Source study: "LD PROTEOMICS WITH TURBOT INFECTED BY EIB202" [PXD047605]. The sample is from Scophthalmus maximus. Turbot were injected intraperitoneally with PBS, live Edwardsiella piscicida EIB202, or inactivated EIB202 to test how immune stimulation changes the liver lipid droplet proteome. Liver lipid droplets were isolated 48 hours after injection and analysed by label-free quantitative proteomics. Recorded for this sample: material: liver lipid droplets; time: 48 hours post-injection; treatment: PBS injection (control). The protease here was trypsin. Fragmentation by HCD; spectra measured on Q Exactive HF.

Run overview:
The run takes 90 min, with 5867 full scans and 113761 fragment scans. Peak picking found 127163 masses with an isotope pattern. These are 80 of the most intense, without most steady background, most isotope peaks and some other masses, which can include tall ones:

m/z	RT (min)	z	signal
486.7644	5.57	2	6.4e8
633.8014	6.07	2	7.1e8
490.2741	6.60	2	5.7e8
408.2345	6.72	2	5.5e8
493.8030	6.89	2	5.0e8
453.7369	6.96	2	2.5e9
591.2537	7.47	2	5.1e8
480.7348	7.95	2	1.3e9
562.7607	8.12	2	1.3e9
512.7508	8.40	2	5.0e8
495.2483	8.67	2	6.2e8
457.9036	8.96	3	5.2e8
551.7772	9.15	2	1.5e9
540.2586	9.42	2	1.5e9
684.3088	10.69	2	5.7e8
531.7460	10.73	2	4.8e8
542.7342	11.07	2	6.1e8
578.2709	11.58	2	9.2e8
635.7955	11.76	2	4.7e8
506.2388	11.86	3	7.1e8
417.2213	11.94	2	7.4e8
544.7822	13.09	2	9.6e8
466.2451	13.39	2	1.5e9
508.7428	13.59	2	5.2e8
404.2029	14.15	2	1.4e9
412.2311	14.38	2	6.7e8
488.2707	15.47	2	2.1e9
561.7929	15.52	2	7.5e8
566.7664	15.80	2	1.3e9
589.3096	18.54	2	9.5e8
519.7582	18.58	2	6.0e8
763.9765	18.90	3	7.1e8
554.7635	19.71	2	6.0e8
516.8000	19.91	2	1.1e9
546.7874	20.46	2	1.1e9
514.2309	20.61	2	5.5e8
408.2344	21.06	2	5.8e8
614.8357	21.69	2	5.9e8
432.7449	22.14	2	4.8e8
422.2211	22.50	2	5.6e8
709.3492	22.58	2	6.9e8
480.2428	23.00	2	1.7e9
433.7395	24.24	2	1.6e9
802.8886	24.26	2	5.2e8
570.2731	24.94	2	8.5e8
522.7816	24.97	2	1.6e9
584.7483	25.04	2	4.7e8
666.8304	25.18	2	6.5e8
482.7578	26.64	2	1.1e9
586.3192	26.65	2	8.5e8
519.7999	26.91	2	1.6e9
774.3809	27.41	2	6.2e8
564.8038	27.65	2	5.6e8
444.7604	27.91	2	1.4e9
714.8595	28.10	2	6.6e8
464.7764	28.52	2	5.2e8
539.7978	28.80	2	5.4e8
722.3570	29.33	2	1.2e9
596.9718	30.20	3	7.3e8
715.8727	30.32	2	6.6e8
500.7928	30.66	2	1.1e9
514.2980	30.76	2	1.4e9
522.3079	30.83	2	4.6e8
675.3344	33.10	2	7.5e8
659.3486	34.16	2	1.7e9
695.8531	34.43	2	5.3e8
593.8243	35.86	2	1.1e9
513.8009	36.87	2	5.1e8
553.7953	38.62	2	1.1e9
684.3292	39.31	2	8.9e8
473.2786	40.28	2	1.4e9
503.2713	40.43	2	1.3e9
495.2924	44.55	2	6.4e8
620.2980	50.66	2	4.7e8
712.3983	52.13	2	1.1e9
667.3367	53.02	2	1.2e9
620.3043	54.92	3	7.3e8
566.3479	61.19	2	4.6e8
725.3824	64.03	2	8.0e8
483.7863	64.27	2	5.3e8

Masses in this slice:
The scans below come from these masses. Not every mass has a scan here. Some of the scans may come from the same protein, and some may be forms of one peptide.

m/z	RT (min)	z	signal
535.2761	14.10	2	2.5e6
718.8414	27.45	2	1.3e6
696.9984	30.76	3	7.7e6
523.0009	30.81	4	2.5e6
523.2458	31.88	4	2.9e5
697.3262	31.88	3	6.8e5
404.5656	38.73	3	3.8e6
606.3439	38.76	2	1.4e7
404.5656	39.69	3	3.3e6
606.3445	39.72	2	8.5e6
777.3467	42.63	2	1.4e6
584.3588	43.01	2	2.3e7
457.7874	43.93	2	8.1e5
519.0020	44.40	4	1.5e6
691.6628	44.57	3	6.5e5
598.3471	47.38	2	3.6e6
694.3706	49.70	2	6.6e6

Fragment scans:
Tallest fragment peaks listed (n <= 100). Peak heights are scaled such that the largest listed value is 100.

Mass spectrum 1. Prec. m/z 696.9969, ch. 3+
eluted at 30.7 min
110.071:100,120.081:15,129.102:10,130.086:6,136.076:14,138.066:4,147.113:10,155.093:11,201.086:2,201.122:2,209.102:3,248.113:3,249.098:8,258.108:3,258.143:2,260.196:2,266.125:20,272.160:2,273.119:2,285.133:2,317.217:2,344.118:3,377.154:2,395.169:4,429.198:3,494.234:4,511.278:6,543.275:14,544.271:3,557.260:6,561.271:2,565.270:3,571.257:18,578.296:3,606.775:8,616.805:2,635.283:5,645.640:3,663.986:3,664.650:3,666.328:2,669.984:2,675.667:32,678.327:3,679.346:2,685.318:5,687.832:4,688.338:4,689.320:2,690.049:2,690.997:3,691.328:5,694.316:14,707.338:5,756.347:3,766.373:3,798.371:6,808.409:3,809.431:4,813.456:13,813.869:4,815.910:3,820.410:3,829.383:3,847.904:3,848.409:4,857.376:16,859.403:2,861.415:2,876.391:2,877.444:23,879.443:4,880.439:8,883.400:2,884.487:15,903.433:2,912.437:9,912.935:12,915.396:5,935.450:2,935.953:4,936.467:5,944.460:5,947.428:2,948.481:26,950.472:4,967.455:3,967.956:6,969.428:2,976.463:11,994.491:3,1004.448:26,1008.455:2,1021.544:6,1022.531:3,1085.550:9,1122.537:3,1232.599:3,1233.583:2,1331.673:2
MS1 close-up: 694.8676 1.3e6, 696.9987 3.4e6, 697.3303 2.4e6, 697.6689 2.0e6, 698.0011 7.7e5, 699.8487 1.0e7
Matched peaks: 110.07 is H immonium | 120.08 is F immonium | 129.10 is y1-18 | 130.09 is y1-17 | 136.08 is Y immonium | 147.11 is y1 | 201.09 is int AE | 209.10 is int HA | 248.11 is b2-18 | 249.10 is b2-17 | 258.11 is int QE | 260.20 is y2 | 266.13 is b2 | 285.13 is int FH | 317.22 is y3 | 377.15 is b3-18 | 395.17 is b3 | 429.20 is b7^2 | 494.23 is b4 | 543.28 is y10^2 | 561.27 is y5-17 | 565.27 is b5 | 571.26 is b9^2 | 578.30 is y5 | 606.78 is b10^2 | 616.81 is y11^2 | 635.28 is b11^2 | 675.67 is precursor-64^3 | 689.32 is y6-18 | 691.00 is precursor-18^3 | 691.33 is precursor-17^3 | 694.32 is b6 | 707.34 is y6 | 756.35 is b13^2 | 798.37 is y14^2 | 815.91 is y15-64^2 | 820.41 is y7 | 829.38 is a7 | 847.90 is y15^2 | 848.41 is y15^2 iso1 | 857.38 is b7 | 877.44 is y8 | 880.44 is y16-64^2 | 884.49 is y9-64 | 903.43 is y16-18^2 | 912.44 is y16^2 | 912.94 is y16^2 iso1 | 915.40 is b16^2 | 944.46 is y17-64^2 | 948.48 is y9 | 967.46 is y17-18^2 | 967.96 is y17-17^2 | 976.46 is y17^2 | 1004.45 is b8 | 1021.54 is y10-64 | 1085.55 is y10 | 1232.60 is y11 | 1331.67 is y12-64
First choice: HQEVAEYFHAGLENM[Oxidation]GLK 99%
Source protein: Alanine--glyoxylate aminotransferase (agxta, A0A8D3C945)

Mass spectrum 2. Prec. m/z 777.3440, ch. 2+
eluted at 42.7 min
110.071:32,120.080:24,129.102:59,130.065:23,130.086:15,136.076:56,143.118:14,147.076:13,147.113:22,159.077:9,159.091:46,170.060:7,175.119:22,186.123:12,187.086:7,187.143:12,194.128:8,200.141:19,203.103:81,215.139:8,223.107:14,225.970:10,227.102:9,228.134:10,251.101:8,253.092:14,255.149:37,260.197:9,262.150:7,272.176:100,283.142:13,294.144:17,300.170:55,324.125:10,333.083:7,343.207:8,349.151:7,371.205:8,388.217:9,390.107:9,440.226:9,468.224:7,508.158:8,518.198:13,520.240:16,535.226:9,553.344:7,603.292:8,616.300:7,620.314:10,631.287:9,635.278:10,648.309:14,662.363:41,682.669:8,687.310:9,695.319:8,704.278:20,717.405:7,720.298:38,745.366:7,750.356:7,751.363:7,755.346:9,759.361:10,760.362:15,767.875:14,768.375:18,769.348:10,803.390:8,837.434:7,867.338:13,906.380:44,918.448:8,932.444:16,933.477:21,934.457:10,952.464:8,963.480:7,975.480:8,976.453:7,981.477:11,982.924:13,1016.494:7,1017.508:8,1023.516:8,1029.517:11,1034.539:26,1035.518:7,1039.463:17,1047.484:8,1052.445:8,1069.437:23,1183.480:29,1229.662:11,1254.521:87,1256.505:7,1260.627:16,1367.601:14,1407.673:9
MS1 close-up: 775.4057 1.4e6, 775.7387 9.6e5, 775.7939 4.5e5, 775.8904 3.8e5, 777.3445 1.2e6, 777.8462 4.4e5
Matched peaks: 136.08 is Y immonium | 159.09 is W immonium | 203.10 is y2 | 272.18 is a2 | 300.17 is b2 | 333.08 is int GC[Carbamidomethyl]D | 343.21 is a3 | 349.15 is int ANY | 371.21 is b3 | 388.22 is y4 | 390.11 is int GC[Carbamidomethyl]DG | 468.22 is b4-17 | 535.23 is y9^2 | 620.31 is a5 | 631.29 is b5-17 | 648.31 is b5 | 720.30 is y7 | 906.38 is y8 | 1069.44 is y9 | 1183.48 is y10 | 1254.52 is y11 | 1367.60 is y12
First choice: WLANYWGC[Carbamidomethyl]DGKPS 99%
Source protein: Alanine--glyoxylate aminotransferase (agxta, A0A8D3C945)

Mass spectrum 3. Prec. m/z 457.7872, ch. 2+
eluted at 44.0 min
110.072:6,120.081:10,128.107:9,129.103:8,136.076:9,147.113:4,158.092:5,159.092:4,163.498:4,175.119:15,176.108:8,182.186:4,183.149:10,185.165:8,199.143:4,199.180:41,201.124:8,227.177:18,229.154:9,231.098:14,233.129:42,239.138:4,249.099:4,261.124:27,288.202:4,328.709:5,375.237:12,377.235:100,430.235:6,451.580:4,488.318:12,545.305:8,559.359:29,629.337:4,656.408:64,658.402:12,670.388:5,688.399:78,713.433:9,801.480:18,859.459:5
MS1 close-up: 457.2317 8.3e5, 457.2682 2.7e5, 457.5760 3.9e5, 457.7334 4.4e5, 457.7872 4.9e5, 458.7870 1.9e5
Matched peaks: 158.09 is y1-17 | 175.12 is y1 | 199.18 is a2 | 227.18 is b2 | 288.20 is y2 | 375.24 is y3 | 488.32 is y4 | 559.36 is y5 | 670.39 is y6-18 | 688.40 is y6 | 801.48 is y7
First choice: LLEALSLR 99%
Source protein: PDZ domain containing 8 (PDZD8, A0A8D3B2L9)

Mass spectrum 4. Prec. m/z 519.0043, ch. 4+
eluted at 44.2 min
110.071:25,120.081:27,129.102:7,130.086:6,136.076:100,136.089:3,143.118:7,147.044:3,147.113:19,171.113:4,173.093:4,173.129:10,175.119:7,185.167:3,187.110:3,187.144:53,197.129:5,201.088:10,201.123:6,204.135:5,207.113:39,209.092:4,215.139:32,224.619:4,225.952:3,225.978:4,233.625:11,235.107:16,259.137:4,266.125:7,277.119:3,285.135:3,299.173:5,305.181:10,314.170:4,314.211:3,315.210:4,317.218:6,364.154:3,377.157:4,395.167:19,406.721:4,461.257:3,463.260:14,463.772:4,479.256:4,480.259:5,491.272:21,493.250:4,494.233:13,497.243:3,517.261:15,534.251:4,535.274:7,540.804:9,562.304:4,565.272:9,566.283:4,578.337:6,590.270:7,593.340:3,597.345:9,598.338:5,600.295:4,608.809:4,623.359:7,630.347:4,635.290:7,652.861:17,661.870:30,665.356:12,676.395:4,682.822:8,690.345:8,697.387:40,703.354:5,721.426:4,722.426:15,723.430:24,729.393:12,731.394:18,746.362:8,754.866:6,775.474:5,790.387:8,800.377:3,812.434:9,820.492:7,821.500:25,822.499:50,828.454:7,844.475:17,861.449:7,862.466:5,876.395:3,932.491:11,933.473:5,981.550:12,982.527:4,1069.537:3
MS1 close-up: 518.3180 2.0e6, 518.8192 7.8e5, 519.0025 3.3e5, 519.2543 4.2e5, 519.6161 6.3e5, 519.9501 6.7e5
Relative to scan 1, this peptide measures about 15.98 Da lighter. Recurring here: scan 1's b2, b3, b4, b5, b11^2, y1 and y3. Moved by the same mass, divided by the ion's charge: that scan's y5 to 562.30, y8 to 861.45, y9 to 932.49, y10^2 to 535.27, y11^2 to 608.81.
Matched peaks: 110.07 is H immonium | 120.08 is F immonium | 129.10 is y1-18 | 130.09 is y1-17 | 136.08 is Y immonium | 147.11 is y1 | 266.13 is b2 | 317.22 is y3 | 377.16 is b3-18 | 395.17 is b3 | 494.23 is b4 | 535.27 is y10^2 | 562.30 is y5 | 565.27 is b5 | 600.30 is y11-17^2 | 608.81 is y11^2 | 635.29 is b11^2 | 682.82 is b12-18^2 | 690.35 is y12^2 | 746.36 is y13-17^2 | 754.87 is y13^2 | 790.39 is y14^2 | 861.45 is y8 | 932.49 is y9 | 1069.54 is y10
First choice: HQEVAEYFHAGLENMGLK 99%
Source protein: Alanine--glyoxylate aminotransferase (agxta, A0A8D3C945)

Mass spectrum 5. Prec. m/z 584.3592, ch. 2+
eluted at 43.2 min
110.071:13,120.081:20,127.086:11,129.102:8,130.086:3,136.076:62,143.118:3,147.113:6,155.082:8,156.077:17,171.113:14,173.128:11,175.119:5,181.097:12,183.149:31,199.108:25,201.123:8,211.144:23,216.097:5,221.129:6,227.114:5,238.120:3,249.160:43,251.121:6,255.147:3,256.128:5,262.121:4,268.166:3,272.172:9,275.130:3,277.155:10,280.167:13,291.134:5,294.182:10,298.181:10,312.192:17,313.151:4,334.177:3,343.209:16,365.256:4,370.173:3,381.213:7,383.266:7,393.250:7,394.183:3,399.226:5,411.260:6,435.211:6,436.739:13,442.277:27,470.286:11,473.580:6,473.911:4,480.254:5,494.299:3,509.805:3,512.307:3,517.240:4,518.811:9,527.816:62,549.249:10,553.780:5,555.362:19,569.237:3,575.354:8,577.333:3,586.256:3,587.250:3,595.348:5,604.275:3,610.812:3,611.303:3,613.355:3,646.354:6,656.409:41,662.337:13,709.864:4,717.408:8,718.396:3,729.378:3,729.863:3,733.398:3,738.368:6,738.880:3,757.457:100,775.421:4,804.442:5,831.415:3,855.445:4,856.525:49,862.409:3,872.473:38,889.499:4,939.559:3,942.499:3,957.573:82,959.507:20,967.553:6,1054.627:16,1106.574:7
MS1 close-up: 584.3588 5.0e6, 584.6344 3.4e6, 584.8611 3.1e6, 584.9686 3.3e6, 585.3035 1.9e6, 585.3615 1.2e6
Matched peaks: 143.12 is int VA-28 | 171.11 is int VA | 173.13 is int TV-28 | 175.12 is y1 | 181.10 is int PT-18 | 183.15 is a2 | 199.11 is int PT | 201.12 is int TV | 211.14 is b2 | 255.15 is y2-17 | 268.17 is int VAP | 272.17 is y2 | 294.18 is b3-18 | 312.19 is b3 | 343.21 is y3 | 383.27 is a4 | 393.25 is b4-18 | 399.23 is int PTVT | 411.26 is b4 | 442.28 is y4 | 470.29 is y9-18^2 | 494.30 is b5-18 | 512.31 is b5 | 518.81 is y10-18^2 | 527.82 is y10^2 | 555.36 is y5 | 575.35 is precursor-18^2 | 595.35 is b6-18 | 613.36 is b6 | 656.41 is y6 | 757.46 is y7 | 856.53 is y8 | 939.56 is y9-18 | 957.57 is y9 | 1054.63 is y10
First choice: LPTVTTIVAPR 99%
Source protein: Alanine--glyoxylate aminotransferase (agxta, A0A8D3C945)

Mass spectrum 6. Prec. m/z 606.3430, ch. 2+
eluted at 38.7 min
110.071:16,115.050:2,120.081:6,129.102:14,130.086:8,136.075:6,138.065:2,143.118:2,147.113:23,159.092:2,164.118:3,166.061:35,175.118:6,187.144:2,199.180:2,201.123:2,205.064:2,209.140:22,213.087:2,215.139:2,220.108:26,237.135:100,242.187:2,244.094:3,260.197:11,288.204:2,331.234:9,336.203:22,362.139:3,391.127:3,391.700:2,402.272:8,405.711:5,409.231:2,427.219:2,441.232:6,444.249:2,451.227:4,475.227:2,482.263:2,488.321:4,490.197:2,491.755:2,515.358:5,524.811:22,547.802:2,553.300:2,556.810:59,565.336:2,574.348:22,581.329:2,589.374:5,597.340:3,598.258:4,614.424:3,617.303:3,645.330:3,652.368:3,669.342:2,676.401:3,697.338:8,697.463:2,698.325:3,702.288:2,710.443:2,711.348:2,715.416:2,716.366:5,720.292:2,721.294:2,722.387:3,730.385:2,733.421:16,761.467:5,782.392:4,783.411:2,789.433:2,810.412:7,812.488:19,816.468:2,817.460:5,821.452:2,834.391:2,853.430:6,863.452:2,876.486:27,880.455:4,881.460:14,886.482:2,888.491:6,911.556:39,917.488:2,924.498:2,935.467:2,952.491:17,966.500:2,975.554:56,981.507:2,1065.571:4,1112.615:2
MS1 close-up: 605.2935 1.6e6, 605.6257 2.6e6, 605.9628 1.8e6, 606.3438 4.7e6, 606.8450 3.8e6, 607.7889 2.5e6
Matched peaks: 110.07 is H immonium | 129.10 is y1-18 | 130.09 is y1-17 | 147.11 is y1 | 209.14 is a2 | 237.14 is b2 | 242.19 is y2-18 | 260.20 is y2 | 331.23 is y3 | 336.20 is b3 | 362.14 is int VDM[Oxidation] | 402.27 is y4 | 405.71 is b7^2 | 441.23 is b8^2 | 451.23 is b4 | 515.36 is y5 | 524.81 is y10-64^2 | 547.80 is y10-18^2 | 556.81 is y10^2 | 574.35 is precursor-64^2 | 597.34 is precursor-18^2 | 614.42 is y6 | 669.34 is a6 | 697.34 is b6 | 697.46 is y7-64 | 810.41 is b7 | 812.49 is y8-64 | 817.46 is b8-64 | 863.45 is b8-18 | 876.49 is y8 | 881.46 is b8 | 888.49 is b9-64 | 911.56 is y9-64 | 924.50 is a9 | 952.49 is b9 | 975.55 is y9 | 1065.57 is b10 | 1112.62 is y10
First choice: VHVDM[Oxidation]VLAALK 99%
Source protein: Alanine--glyoxylate aminotransferase (agxta, A0A8D3C945)
Probable second peptide in the scan: GGEM[Oxidation]VETLTM[Oxidation]GSTSLIR (3+, m/z 605.29): 115.05 is b2 | 175.12 is y1 | 244.09 is b3 | 288.20 is y2 | 391.13 is b4 | 488.32 is y4 | 490.20 is b5 | 676.40 is y6 | 720.29 is b7 | 733.42 is y7 | 880.46 is y8 | 981.51 is y9

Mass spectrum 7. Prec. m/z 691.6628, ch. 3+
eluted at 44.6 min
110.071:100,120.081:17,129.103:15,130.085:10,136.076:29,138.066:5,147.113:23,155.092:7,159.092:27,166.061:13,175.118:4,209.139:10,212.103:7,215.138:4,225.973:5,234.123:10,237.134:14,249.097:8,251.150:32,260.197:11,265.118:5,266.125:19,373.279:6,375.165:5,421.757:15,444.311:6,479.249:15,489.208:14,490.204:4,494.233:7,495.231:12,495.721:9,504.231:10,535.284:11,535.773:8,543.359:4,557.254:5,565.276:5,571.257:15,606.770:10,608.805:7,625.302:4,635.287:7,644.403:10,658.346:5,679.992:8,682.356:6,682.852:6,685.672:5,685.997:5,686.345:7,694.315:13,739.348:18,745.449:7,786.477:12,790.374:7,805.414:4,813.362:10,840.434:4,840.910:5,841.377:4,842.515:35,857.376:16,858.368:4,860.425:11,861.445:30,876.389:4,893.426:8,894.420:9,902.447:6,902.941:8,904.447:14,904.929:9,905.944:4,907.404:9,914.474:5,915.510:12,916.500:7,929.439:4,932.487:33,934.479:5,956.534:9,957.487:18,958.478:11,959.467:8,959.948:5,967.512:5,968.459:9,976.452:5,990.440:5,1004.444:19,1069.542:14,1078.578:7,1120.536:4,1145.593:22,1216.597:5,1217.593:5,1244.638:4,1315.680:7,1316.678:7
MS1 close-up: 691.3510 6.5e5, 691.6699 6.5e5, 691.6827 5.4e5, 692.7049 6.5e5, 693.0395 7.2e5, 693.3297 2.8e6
Same neutral mass as scan 4, in a different charge state and at about the same time. The peaks in common include that scan's b11^2, y1, y8, y9, y10, y10^2, y11^2 and y14^2.
Matched peaks: 110.07 is H immonium | 120.08 is F immonium | 129.10 is y1-18 | 130.09 is y1-17 | 136.08 is Y immonium | 147.11 is y1 | 249.10 is b2-17 | 260.20 is y2 | 266.13 is b2 | 494.23 is b4 | 535.28 is y10^2 | 565.28 is b5 | 571.26 is b9^2 | 606.77 is b10^2 | 608.81 is y11^2 | 635.29 is b11^2 | 685.67 is precursor-18^3 | 686.00 is precursor-17^3 | 694.32 is b6 | 790.37 is y14^2 | 813.36 is b14^2 | 857.38 is b7 | 861.45 is y8 | 904.45 is y16^2 | 907.40 is b16^2 | 914.47 is y9-18 | 932.49 is y9 | 959.47 is y17-18^2 | 959.95 is y17-17^2 | 968.46 is y17^2 | 976.45 is a8 | 1004.44 is b8 | 1069.54 is y10 | 1216.60 is y11 | 1217.59 is y11 iso1
First choice: HQEVAEYFHAGLENMGLK 90%
Source protein: Alanine--glyoxylate aminotransferase (agxta, A0A8D3C945)
Probable second peptide in the scan: IHPNYNPGTYENDIALLK (3+, m/z 691.36): 251.15 is b2 | 373.28 is y3 | 739.35 is b6 | 893.43 is b8 | 915.51 is y8 | 1078.58 is y9

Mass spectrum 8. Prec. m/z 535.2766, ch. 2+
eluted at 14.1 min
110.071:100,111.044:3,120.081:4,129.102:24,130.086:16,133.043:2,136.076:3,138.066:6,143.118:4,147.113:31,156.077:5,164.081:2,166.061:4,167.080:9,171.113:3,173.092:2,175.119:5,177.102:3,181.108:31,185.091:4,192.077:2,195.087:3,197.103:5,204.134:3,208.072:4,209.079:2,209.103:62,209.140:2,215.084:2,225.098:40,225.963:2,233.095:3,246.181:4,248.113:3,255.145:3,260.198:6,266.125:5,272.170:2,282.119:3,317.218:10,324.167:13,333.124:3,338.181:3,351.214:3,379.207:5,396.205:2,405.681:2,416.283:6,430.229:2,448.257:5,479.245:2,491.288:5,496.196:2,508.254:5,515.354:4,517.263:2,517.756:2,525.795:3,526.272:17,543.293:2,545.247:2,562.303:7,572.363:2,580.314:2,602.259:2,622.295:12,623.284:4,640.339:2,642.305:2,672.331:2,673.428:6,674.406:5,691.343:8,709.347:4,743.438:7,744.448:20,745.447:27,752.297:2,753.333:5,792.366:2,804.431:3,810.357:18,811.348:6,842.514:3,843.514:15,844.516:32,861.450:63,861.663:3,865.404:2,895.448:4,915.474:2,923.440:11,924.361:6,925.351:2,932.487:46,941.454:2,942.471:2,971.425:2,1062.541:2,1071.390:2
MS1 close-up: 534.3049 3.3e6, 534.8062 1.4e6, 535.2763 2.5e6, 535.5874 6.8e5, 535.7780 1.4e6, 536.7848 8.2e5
Against scan 7, the neutral mass is about 1003.43 Da lighter. Shared peaks include scan 7's y1, y2, y8 and y9. Shifted by that mass, divided by the ion's charge: scan 7's b16^2 to 405.68 (b8^2 here).
Matched peaks: 110.07 is H immonium | 129.10 is y1-18 | 130.09 is y1-17 | 143.12 is int GL-28 | 147.11 is y1 | 171.11 is int GL | 181.11 is a2 | 209.10 is b2 | 248.11 is b3-18 | 260.20 is y2 | 266.13 is b3 | 317.22 is y3 | 351.21 is a4 | 379.21 is b4 | 405.68 is b8^2 | 448.26 is y4 | 508.25 is b5 | 526.27 is precursor-18^2 | 562.30 is y5 | 622.30 is b6 | 691.34 is y6 | 753.33 is b7 | 804.43 is y7 | 810.36 is b8 | 861.45 is y8 | 895.45 is a9 | 923.44 is b9 | 932.49 is y9
First choice: HAGLENMGLK 99%
Source protein: Alanine--glyoxylate aminotransferase (agxta, A0A8D3C945)

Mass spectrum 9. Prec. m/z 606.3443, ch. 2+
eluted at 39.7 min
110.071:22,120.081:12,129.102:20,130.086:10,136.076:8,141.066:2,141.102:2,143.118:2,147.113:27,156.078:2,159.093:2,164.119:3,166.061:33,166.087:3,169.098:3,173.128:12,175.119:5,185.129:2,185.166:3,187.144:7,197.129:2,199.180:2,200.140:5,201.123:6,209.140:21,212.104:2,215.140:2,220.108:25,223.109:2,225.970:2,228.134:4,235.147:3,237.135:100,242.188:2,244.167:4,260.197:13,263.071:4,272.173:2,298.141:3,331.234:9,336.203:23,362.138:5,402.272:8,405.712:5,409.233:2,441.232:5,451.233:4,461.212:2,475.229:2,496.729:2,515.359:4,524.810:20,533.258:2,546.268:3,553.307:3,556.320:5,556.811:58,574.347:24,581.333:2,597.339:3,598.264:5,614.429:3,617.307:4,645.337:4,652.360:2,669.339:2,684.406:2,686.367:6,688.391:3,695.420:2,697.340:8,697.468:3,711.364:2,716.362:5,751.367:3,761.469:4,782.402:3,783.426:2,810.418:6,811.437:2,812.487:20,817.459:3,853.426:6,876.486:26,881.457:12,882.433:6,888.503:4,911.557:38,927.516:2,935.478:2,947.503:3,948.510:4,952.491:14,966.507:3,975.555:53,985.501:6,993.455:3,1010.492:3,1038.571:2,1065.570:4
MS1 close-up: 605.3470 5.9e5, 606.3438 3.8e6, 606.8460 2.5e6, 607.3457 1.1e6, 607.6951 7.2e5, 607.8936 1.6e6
Same precursor as scan 6. The peaks in common include that scan's y2, y3, y4, y5, y6, y8, y9 and y10^2.
Matched peaks: 110.07 is H immonium | 129.10 is y1-18 | 130.09 is y1-17 | 147.11 is y1 | 185.13 is int LA | 209.14 is a2 | 237.14 is b2 | 242.19 is y2-18 | 260.20 is y2 | 263.07 is int DM[Oxidation] | 331.23 is y3 | 336.20 is b3 | 362.14 is int VDM[Oxidation] | 402.27 is y4 | 405.71 is b7^2 | 441.23 is b8^2 | 451.23 is b4 | 515.36 is y5 | 524.81 is y10-64^2 | 556.81 is y10^2 | 574.35 is precursor-64^2 | 597.34 is precursor-18^2 | 598.26 is b5 | 614.43 is y6 | 669.34 is a6 | 697.34 is b6 | 810.42 is b7 | 812.49 is y8-64 | 817.46 is b8-64 | 876.49 is y8 | 881.46 is b8 | 911.56 is y9-64 | 952.49 is b9 | 975.56 is y9 | 1065.57 is b10
First choice: VHVDM[Oxidation]VLAALK 99%
Source protein: Alanine--glyoxylate aminotransferase (agxta, A0A8D3C945)

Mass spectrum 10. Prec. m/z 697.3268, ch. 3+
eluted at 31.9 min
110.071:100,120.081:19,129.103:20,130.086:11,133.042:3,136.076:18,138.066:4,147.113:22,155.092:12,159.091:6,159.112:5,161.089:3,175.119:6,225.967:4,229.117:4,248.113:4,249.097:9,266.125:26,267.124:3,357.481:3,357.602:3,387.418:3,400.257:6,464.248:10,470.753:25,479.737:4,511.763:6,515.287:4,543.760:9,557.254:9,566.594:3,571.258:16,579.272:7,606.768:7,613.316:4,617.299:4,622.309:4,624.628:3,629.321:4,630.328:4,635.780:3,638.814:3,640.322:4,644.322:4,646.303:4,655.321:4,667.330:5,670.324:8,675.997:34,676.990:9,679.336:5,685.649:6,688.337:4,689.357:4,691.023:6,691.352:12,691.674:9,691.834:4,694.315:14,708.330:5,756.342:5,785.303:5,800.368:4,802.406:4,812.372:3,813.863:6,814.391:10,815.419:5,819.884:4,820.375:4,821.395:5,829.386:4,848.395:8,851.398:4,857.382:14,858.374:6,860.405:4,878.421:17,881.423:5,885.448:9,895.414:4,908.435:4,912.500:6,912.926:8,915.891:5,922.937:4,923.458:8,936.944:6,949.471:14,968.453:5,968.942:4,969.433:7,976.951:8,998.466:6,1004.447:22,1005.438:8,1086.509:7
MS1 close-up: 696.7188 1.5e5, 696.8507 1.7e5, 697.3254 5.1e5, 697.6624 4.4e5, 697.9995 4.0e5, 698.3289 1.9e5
Against scan 1, this peptide measures about 0.99 Da heavier. Shared peaks include that scan's b2, b6, b7, b8, b9^2, b10^2, b13^2 and y1. Moved by the same mass, divided by the ion's charge: that scan's b16^2 to 915.89, y5 to 579.27, y6 to 708.33, y7 to 821.40, y8 to 878.42.
Matched peaks: 110.07 is H immonium | 120.08 is F immonium | 129.10 is y1-18 | 130.09 is y1-17 | 136.08 is Y immonium | 147.11 is y1 | 159.11 is y3^2 | 229.12 is int EV | 248.11 is b2-18 | 249.10 is b2-17 | 266.13 is b2 | 400.26 is y4-64 | 464.25 is y4 | 511.76 is y10-64^2 | 543.76 is y10^2 | 571.26 is b9^2 | 579.27 is y5 | 606.77 is b10^2 | 617.30 is y11^2 | 644.32 is y6-64 | 676.00 is precursor-64^3 | 691.83 is b12^2 | 694.32 is b6 | 708.33 is y6 | 756.34 is b13^2 | 813.86 is b14^2 | 821.40 is y7 | 829.39 is a7 | 848.40 is y15^2 | 857.38 is b7 | 860.41 is y8-18 | 878.42 is y8 | 912.93 is y16^2 | 915.89 is b16^2 | 949.47 is y9 | 968.45 is y17-17^2 | 976.95 is y17^2 | 1004.45 is b8 | 1086.51 is y10
First choice: HQEVAEYFHAGLEN[Deamidated]M[Oxidation]GLK 99%
Source protein: Alanine--glyoxylate aminotransferase (agxta, A0A8D3C945)

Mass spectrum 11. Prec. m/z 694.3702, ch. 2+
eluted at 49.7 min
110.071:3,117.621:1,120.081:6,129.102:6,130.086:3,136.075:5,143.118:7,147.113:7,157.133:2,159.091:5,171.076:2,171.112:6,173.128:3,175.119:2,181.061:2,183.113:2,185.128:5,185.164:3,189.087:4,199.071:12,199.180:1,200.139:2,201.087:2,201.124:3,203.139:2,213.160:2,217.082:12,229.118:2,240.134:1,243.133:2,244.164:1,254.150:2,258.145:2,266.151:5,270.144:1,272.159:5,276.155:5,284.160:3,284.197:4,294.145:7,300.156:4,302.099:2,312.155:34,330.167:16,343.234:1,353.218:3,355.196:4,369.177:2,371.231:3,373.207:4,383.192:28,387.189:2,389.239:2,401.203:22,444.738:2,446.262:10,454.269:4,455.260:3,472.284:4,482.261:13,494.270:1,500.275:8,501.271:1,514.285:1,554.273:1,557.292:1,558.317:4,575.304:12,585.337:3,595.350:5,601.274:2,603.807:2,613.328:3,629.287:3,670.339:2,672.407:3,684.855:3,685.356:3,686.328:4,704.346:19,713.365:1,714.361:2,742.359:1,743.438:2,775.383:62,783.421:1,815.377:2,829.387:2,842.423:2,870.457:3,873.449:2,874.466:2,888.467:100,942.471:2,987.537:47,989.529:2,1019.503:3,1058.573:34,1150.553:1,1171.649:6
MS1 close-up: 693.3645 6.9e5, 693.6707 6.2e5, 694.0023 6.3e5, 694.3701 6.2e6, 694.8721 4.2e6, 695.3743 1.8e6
Matched peaks: 129.10 is y1-18 | 130.09 is y1-17 | 143.12 is int AV-28 | 147.11 is y1 | 157.13 is int LA-28 | 171.11 is int AV | 173.13 is int SL-28 | 183.11 is int SL-18 | 185.13 is int LA | 185.16 is int VL-28 | 189.09 is a2 | 199.07 is b2-18 | 201.09 is int AE | 201.12 is int SL | 213.16 is int VL | 217.08 is b2 | 243.13 is int LE | 254.15 is int SLA-18 | 258.15 is y2-18 | 272.16 is int SLA | 276.16 is y2 | 284.20 is int LAV | 300.16 is int EGL | 312.16 is b3-18 | 330.17 is b3 | 371.23 is y3-18 | 373.21 is a4 | 383.19 is b4-18 | 389.24 is y3 | 401.20 is b4 | 444.74 is y8^2 | 446.26 is y4 | 482.26 is b5-18 | 494.27 is y9^2 | 500.28 is b5 | 557.29 is y5-18 | 575.30 is y5 | 595.35 is b6-18 | 704.35 is y6 | 775.38 is y7 | 870.46 is y8-18 | 888.47 is y8 | 942.47 is b9 | 987.54 is y9 | 1058.57 is y10 | 1171.65 is y11
First choice: ESLAVLAEEGLEK 99%
Source protein: Alanine--glyoxylate aminotransferase (agxta, A0A8D3C945)

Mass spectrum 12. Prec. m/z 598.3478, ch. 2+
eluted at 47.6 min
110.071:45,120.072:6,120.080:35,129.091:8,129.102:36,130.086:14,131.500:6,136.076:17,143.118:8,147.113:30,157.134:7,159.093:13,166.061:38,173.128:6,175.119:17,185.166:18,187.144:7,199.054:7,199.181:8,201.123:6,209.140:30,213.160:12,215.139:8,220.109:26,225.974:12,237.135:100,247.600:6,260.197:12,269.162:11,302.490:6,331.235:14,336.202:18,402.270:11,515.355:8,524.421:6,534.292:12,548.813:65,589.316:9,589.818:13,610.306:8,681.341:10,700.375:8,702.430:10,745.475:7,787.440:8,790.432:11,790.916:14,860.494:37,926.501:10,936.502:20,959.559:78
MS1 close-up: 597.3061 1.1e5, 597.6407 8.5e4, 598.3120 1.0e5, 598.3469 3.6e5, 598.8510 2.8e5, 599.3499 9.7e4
Relative to scan 6, this peptide measures about 15.99 Da lighter. The peaks in common include scan 6's b2, b3, y1, y2, y3, y4 and y5. Moved by the same mass, divided by the ion's charge: that scan's b6 to 681.34, b9 to 936.50, y8 to 860.49, y9 to 959.56, y10^2 to 548.81.
Matched peaks: 110.07 is H immonium | 129.10 is y1-18 | 130.09 is y1-17 | 147.11 is y1 | 185.17 is int VL-28 | 209.14 is a2 | 213.16 is int VL | 237.14 is b2 | 260.20 is y2 | 331.24 is y3 | 336.20 is b3 | 402.27 is y4 | 515.36 is y5 | 548.81 is y10^2 | 681.34 is b6 | 745.48 is y7 | 860.49 is y8 | 936.50 is b9 | 959.56 is y9
First choice: VHVDMVLAALK 99%
Source protein: Alanine--glyoxylate aminotransferase (agxta, A0A8D3C945)

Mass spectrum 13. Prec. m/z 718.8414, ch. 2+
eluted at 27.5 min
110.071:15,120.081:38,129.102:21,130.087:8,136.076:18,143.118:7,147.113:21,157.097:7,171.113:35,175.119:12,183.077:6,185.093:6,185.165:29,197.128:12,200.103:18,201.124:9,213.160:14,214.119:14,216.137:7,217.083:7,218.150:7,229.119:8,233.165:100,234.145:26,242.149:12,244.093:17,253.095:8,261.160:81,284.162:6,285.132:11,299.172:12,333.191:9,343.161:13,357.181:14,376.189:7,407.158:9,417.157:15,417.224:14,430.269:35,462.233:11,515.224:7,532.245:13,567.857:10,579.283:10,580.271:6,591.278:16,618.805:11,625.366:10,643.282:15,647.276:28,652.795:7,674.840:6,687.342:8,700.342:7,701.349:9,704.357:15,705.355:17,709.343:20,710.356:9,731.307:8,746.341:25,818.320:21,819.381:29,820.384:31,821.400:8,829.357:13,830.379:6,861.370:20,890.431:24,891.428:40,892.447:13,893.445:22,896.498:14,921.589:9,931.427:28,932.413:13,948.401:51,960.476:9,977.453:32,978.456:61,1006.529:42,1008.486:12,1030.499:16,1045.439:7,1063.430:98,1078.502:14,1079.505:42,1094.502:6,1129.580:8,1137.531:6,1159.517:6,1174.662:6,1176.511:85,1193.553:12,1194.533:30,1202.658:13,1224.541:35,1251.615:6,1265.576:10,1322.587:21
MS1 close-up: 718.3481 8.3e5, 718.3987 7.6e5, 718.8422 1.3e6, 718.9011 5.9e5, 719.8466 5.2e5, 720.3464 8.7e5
Matched peaks: no ion series assigned
First choice: unassigned

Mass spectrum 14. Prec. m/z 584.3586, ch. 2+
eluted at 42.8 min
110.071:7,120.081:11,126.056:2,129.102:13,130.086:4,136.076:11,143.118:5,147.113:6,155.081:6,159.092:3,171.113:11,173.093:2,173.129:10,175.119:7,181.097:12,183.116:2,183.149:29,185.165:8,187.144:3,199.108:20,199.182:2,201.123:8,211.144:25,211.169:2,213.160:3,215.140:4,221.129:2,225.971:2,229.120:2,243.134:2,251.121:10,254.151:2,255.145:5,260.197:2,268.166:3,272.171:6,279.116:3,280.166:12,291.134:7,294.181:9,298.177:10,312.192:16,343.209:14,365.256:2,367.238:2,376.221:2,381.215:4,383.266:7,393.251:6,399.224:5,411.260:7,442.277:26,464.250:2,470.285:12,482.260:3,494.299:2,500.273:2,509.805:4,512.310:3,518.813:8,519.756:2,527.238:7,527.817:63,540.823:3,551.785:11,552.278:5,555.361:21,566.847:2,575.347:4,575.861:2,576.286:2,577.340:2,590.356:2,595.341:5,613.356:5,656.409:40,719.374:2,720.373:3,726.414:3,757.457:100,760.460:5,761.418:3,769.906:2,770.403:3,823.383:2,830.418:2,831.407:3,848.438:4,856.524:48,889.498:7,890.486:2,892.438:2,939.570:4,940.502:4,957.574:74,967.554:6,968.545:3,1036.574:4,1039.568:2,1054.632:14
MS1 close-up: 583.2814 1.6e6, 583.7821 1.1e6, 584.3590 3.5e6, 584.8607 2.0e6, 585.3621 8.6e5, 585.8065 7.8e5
Same precursor as scan 5 and at about the same time. The peaks in common include that scan's y4, y5, y6, y7, y8, y9, y10 and y10^2.
Matched peaks: 143.12 is int VA-28 | 171.11 is int VA | 173.13 is int TV-28 | 175.12 is y1 | 181.10 is int PT-18 | 183.15 is a2 | 185.17 is int IV-28 | 187.14 is int TI-28 | 199.11 is int PT | 201.12 is int TV | 211.14 is b2 | 213.16 is int IV | 215.14 is int TI | 255.15 is y2-17 | 268.17 is int VAP | 272.17 is y2 | 280.17 is int PTV-18 | 294.18 is b3-18 | 298.18 is int PTV | 312.19 is b3 | 343.21 is y3 | 383.27 is a4 | 393.25 is b4-18 | 399.22 is int PTVT | 411.26 is b4 | 442.28 is y4 | 470.29 is y9-18^2 | 494.30 is b5-18 | 500.27 is int PTVTT | 512.31 is b5 | 518.81 is y10-18^2 | 527.82 is y10^2 | 555.36 is y5 | 575.35 is precursor-18^2 | 595.34 is b6-18 | 613.36 is b6 | 656.41 is y6 | 757.46 is y7 | 856.52 is y8 | 939.57 is y9-18 | 957.57 is y9 | 1054.63 is y10
First choice: LPTVTTIVAPR 99%
Source protein: Alanine--glyoxylate aminotransferase (agxta, A0A8D3C945)
Probable second peptide in the scan: MFEGLTLTQK (2+, m/z 584.31): 147.11 is y1 | 279.12 is b2 | 376.22 is y3 | 760.46 is y7 | 889.50 is y8 | 1036.57 is y9

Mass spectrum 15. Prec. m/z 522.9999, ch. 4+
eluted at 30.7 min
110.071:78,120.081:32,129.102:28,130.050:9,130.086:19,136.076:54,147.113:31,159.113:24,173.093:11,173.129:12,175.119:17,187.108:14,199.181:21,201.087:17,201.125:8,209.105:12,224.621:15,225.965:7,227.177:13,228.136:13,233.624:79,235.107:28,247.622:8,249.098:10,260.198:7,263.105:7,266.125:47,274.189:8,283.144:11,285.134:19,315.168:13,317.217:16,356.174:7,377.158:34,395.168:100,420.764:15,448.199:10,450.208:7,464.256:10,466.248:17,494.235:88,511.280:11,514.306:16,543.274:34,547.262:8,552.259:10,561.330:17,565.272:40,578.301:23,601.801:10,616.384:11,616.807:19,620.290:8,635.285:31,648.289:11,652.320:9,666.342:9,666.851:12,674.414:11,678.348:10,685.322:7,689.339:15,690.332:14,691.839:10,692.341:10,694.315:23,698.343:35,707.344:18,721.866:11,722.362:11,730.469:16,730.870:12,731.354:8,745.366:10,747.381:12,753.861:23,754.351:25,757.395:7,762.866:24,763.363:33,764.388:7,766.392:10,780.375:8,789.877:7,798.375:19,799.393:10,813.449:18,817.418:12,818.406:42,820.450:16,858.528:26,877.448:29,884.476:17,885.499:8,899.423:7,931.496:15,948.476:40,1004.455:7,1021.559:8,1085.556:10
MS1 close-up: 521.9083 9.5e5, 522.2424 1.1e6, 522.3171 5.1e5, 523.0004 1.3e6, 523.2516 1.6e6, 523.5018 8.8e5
The same neutral mass as scan 1, at another charge and at about the same time. Shared peaks include scan 1's y5, y6, y8, y9, y10, y10^2, y11^2 and y14^2.
Matched peaks: 110.07 is H immonium | 120.08 is F immonium | 129.10 is y1-18 | 130.09 is y1-17 | 136.08 is Y immonium | 147.11 is y1 | 159.11 is y3^2 | 173.09 is int AE-28 | 201.09 is int AE | 209.11 is int HA | 247.62 is b4^2 | 249.10 is b2-17 | 260.20 is y2 | 266.13 is b2 | 283.14 is b5^2 | 285.13 is int FH | 317.22 is y3 | 356.17 is int FHA | 377.16 is b3-18 | 395.17 is b3 | 448.20 is int YFH | 464.26 is y4 | 494.24 is b4 | 511.28 is y10-64^2 | 543.27 is y10^2 | 547.26 is b5-18 | 565.27 is b5 | 578.30 is y5 | 616.81 is y11^2 | 635.29 is b11^2 | 648.29 is b17^3 | 666.34 is y12-64^2 | 689.34 is y6-18 | 691.84 is b12^2 | 692.34 is b12^2 iso1 | 694.32 is b6 | 698.34 is y12^2 | 707.34 is y6 | 753.86 is y13-18^2 | 754.35 is y13-17^2 | 762.87 is y13^2 | 763.36 is y13^2 iso1 | 789.88 is y14-17^2 | 798.38 is y14^2 | 813.45 is y8-64 | 877.45 is y8 | 948.48 is y9 | 1004.46 is b8 | 1085.56 is y10
First choice: HQEVAEYFHAGLENM[Oxidation]GLK 99%
Source protein: Alanine--glyoxylate aminotransferase (agxta, A0A8D3C945)

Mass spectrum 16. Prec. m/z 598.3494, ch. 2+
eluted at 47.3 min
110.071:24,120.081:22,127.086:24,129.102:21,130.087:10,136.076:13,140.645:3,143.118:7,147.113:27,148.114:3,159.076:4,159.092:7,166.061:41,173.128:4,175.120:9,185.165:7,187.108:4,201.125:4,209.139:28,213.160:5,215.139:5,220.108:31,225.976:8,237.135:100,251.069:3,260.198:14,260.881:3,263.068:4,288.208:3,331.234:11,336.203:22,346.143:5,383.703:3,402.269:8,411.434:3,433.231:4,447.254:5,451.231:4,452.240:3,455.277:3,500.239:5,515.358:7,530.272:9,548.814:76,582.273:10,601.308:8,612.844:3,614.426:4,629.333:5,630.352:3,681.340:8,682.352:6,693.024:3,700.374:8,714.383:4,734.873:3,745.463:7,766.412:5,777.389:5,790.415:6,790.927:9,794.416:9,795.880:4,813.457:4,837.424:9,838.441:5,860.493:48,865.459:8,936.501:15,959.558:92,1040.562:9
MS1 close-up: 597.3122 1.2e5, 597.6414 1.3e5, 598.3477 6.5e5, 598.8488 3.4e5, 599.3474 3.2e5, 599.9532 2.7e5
The same precursor as scan 12 and at about the same time. Shared peaks include that scan's y2, y3, y4, y5, y7, y8, y9 and y10^2.
Matched peaks: 110.07 is H immonium | 129.10 is y1-18 | 130.09 is y1-17 | 147.11 is y1 | 148.11 is y1 iso1 | 185.17 is int VL-28 | 209.14 is a2 | 213.16 is int VL | 237.14 is b2 | 260.20 is y2 | 331.23 is y3 | 336.20 is b3 | 346.14 is int VDM | 402.27 is y4 | 433.23 is b8^2 | 451.23 is b4 | 515.36 is y5 | 548.81 is y10^2 | 582.27 is b5 | 614.43 is y6 | 681.34 is b6 | 745.46 is y7 | 794.42 is b7 | 860.49 is y8 | 865.46 is b8 | 936.50 is b9 | 959.56 is y9
First choice: VHVDMVLAALK 99%
Source protein: Alanine--glyoxylate aminotransferase (agxta, A0A8D3C945)

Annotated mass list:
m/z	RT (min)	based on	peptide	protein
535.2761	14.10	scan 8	HAGLENMGLK	agxta
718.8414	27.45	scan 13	no label	-
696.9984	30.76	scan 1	HQEVAEYFHAGLENM[Oxidation]GLK	agxta
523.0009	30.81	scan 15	HQEVAEYFHAGLENM[Oxidation]GLK	agxta
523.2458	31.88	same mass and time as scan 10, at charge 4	HQEVAEYFHAGLEN[Deamidated]M[Oxidation]GLK	agxta
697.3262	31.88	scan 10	HQEVAEYFHAGLEN[Deamidated]M[Oxidation]GLK	agxta
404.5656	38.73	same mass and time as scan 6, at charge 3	VHVDM[Oxidation]VLAALK	agxta
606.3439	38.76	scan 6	VHVDM[Oxidation]VLAALK	agxta
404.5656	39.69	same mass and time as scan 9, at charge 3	VHVDM[Oxidation]VLAALK	agxta
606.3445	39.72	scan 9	VHVDM[Oxidation]VLAALK	agxta
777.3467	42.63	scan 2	WLANYWGC[Carbamidomethyl]DGKPS	agxta
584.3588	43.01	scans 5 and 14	LPTVTTIVAPR	agxta
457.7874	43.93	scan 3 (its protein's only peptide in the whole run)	LLEALSLR	PDZD8 (rests on one peptide)
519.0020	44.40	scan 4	HQEVAEYFHAGLENMGLK	agxta
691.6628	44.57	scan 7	HQEVAEYFHAGLENMGLK	agxta
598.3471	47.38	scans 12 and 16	VHVDMVLAALK	agxta
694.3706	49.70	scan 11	ESLAVLAEEGLEK	agxta

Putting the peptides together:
- Scans 1, 2, 4, 5, 6, 7, 8, 9, 10, 11, 12, 14, 15 and 16: 6 peptides of Alanine--glyoxylate aminotransferase (agxta, A0A8D3C945). These scans cover residues 280-292, 309-321, 326-343, 353-363 and 406-416 of its 427 residues.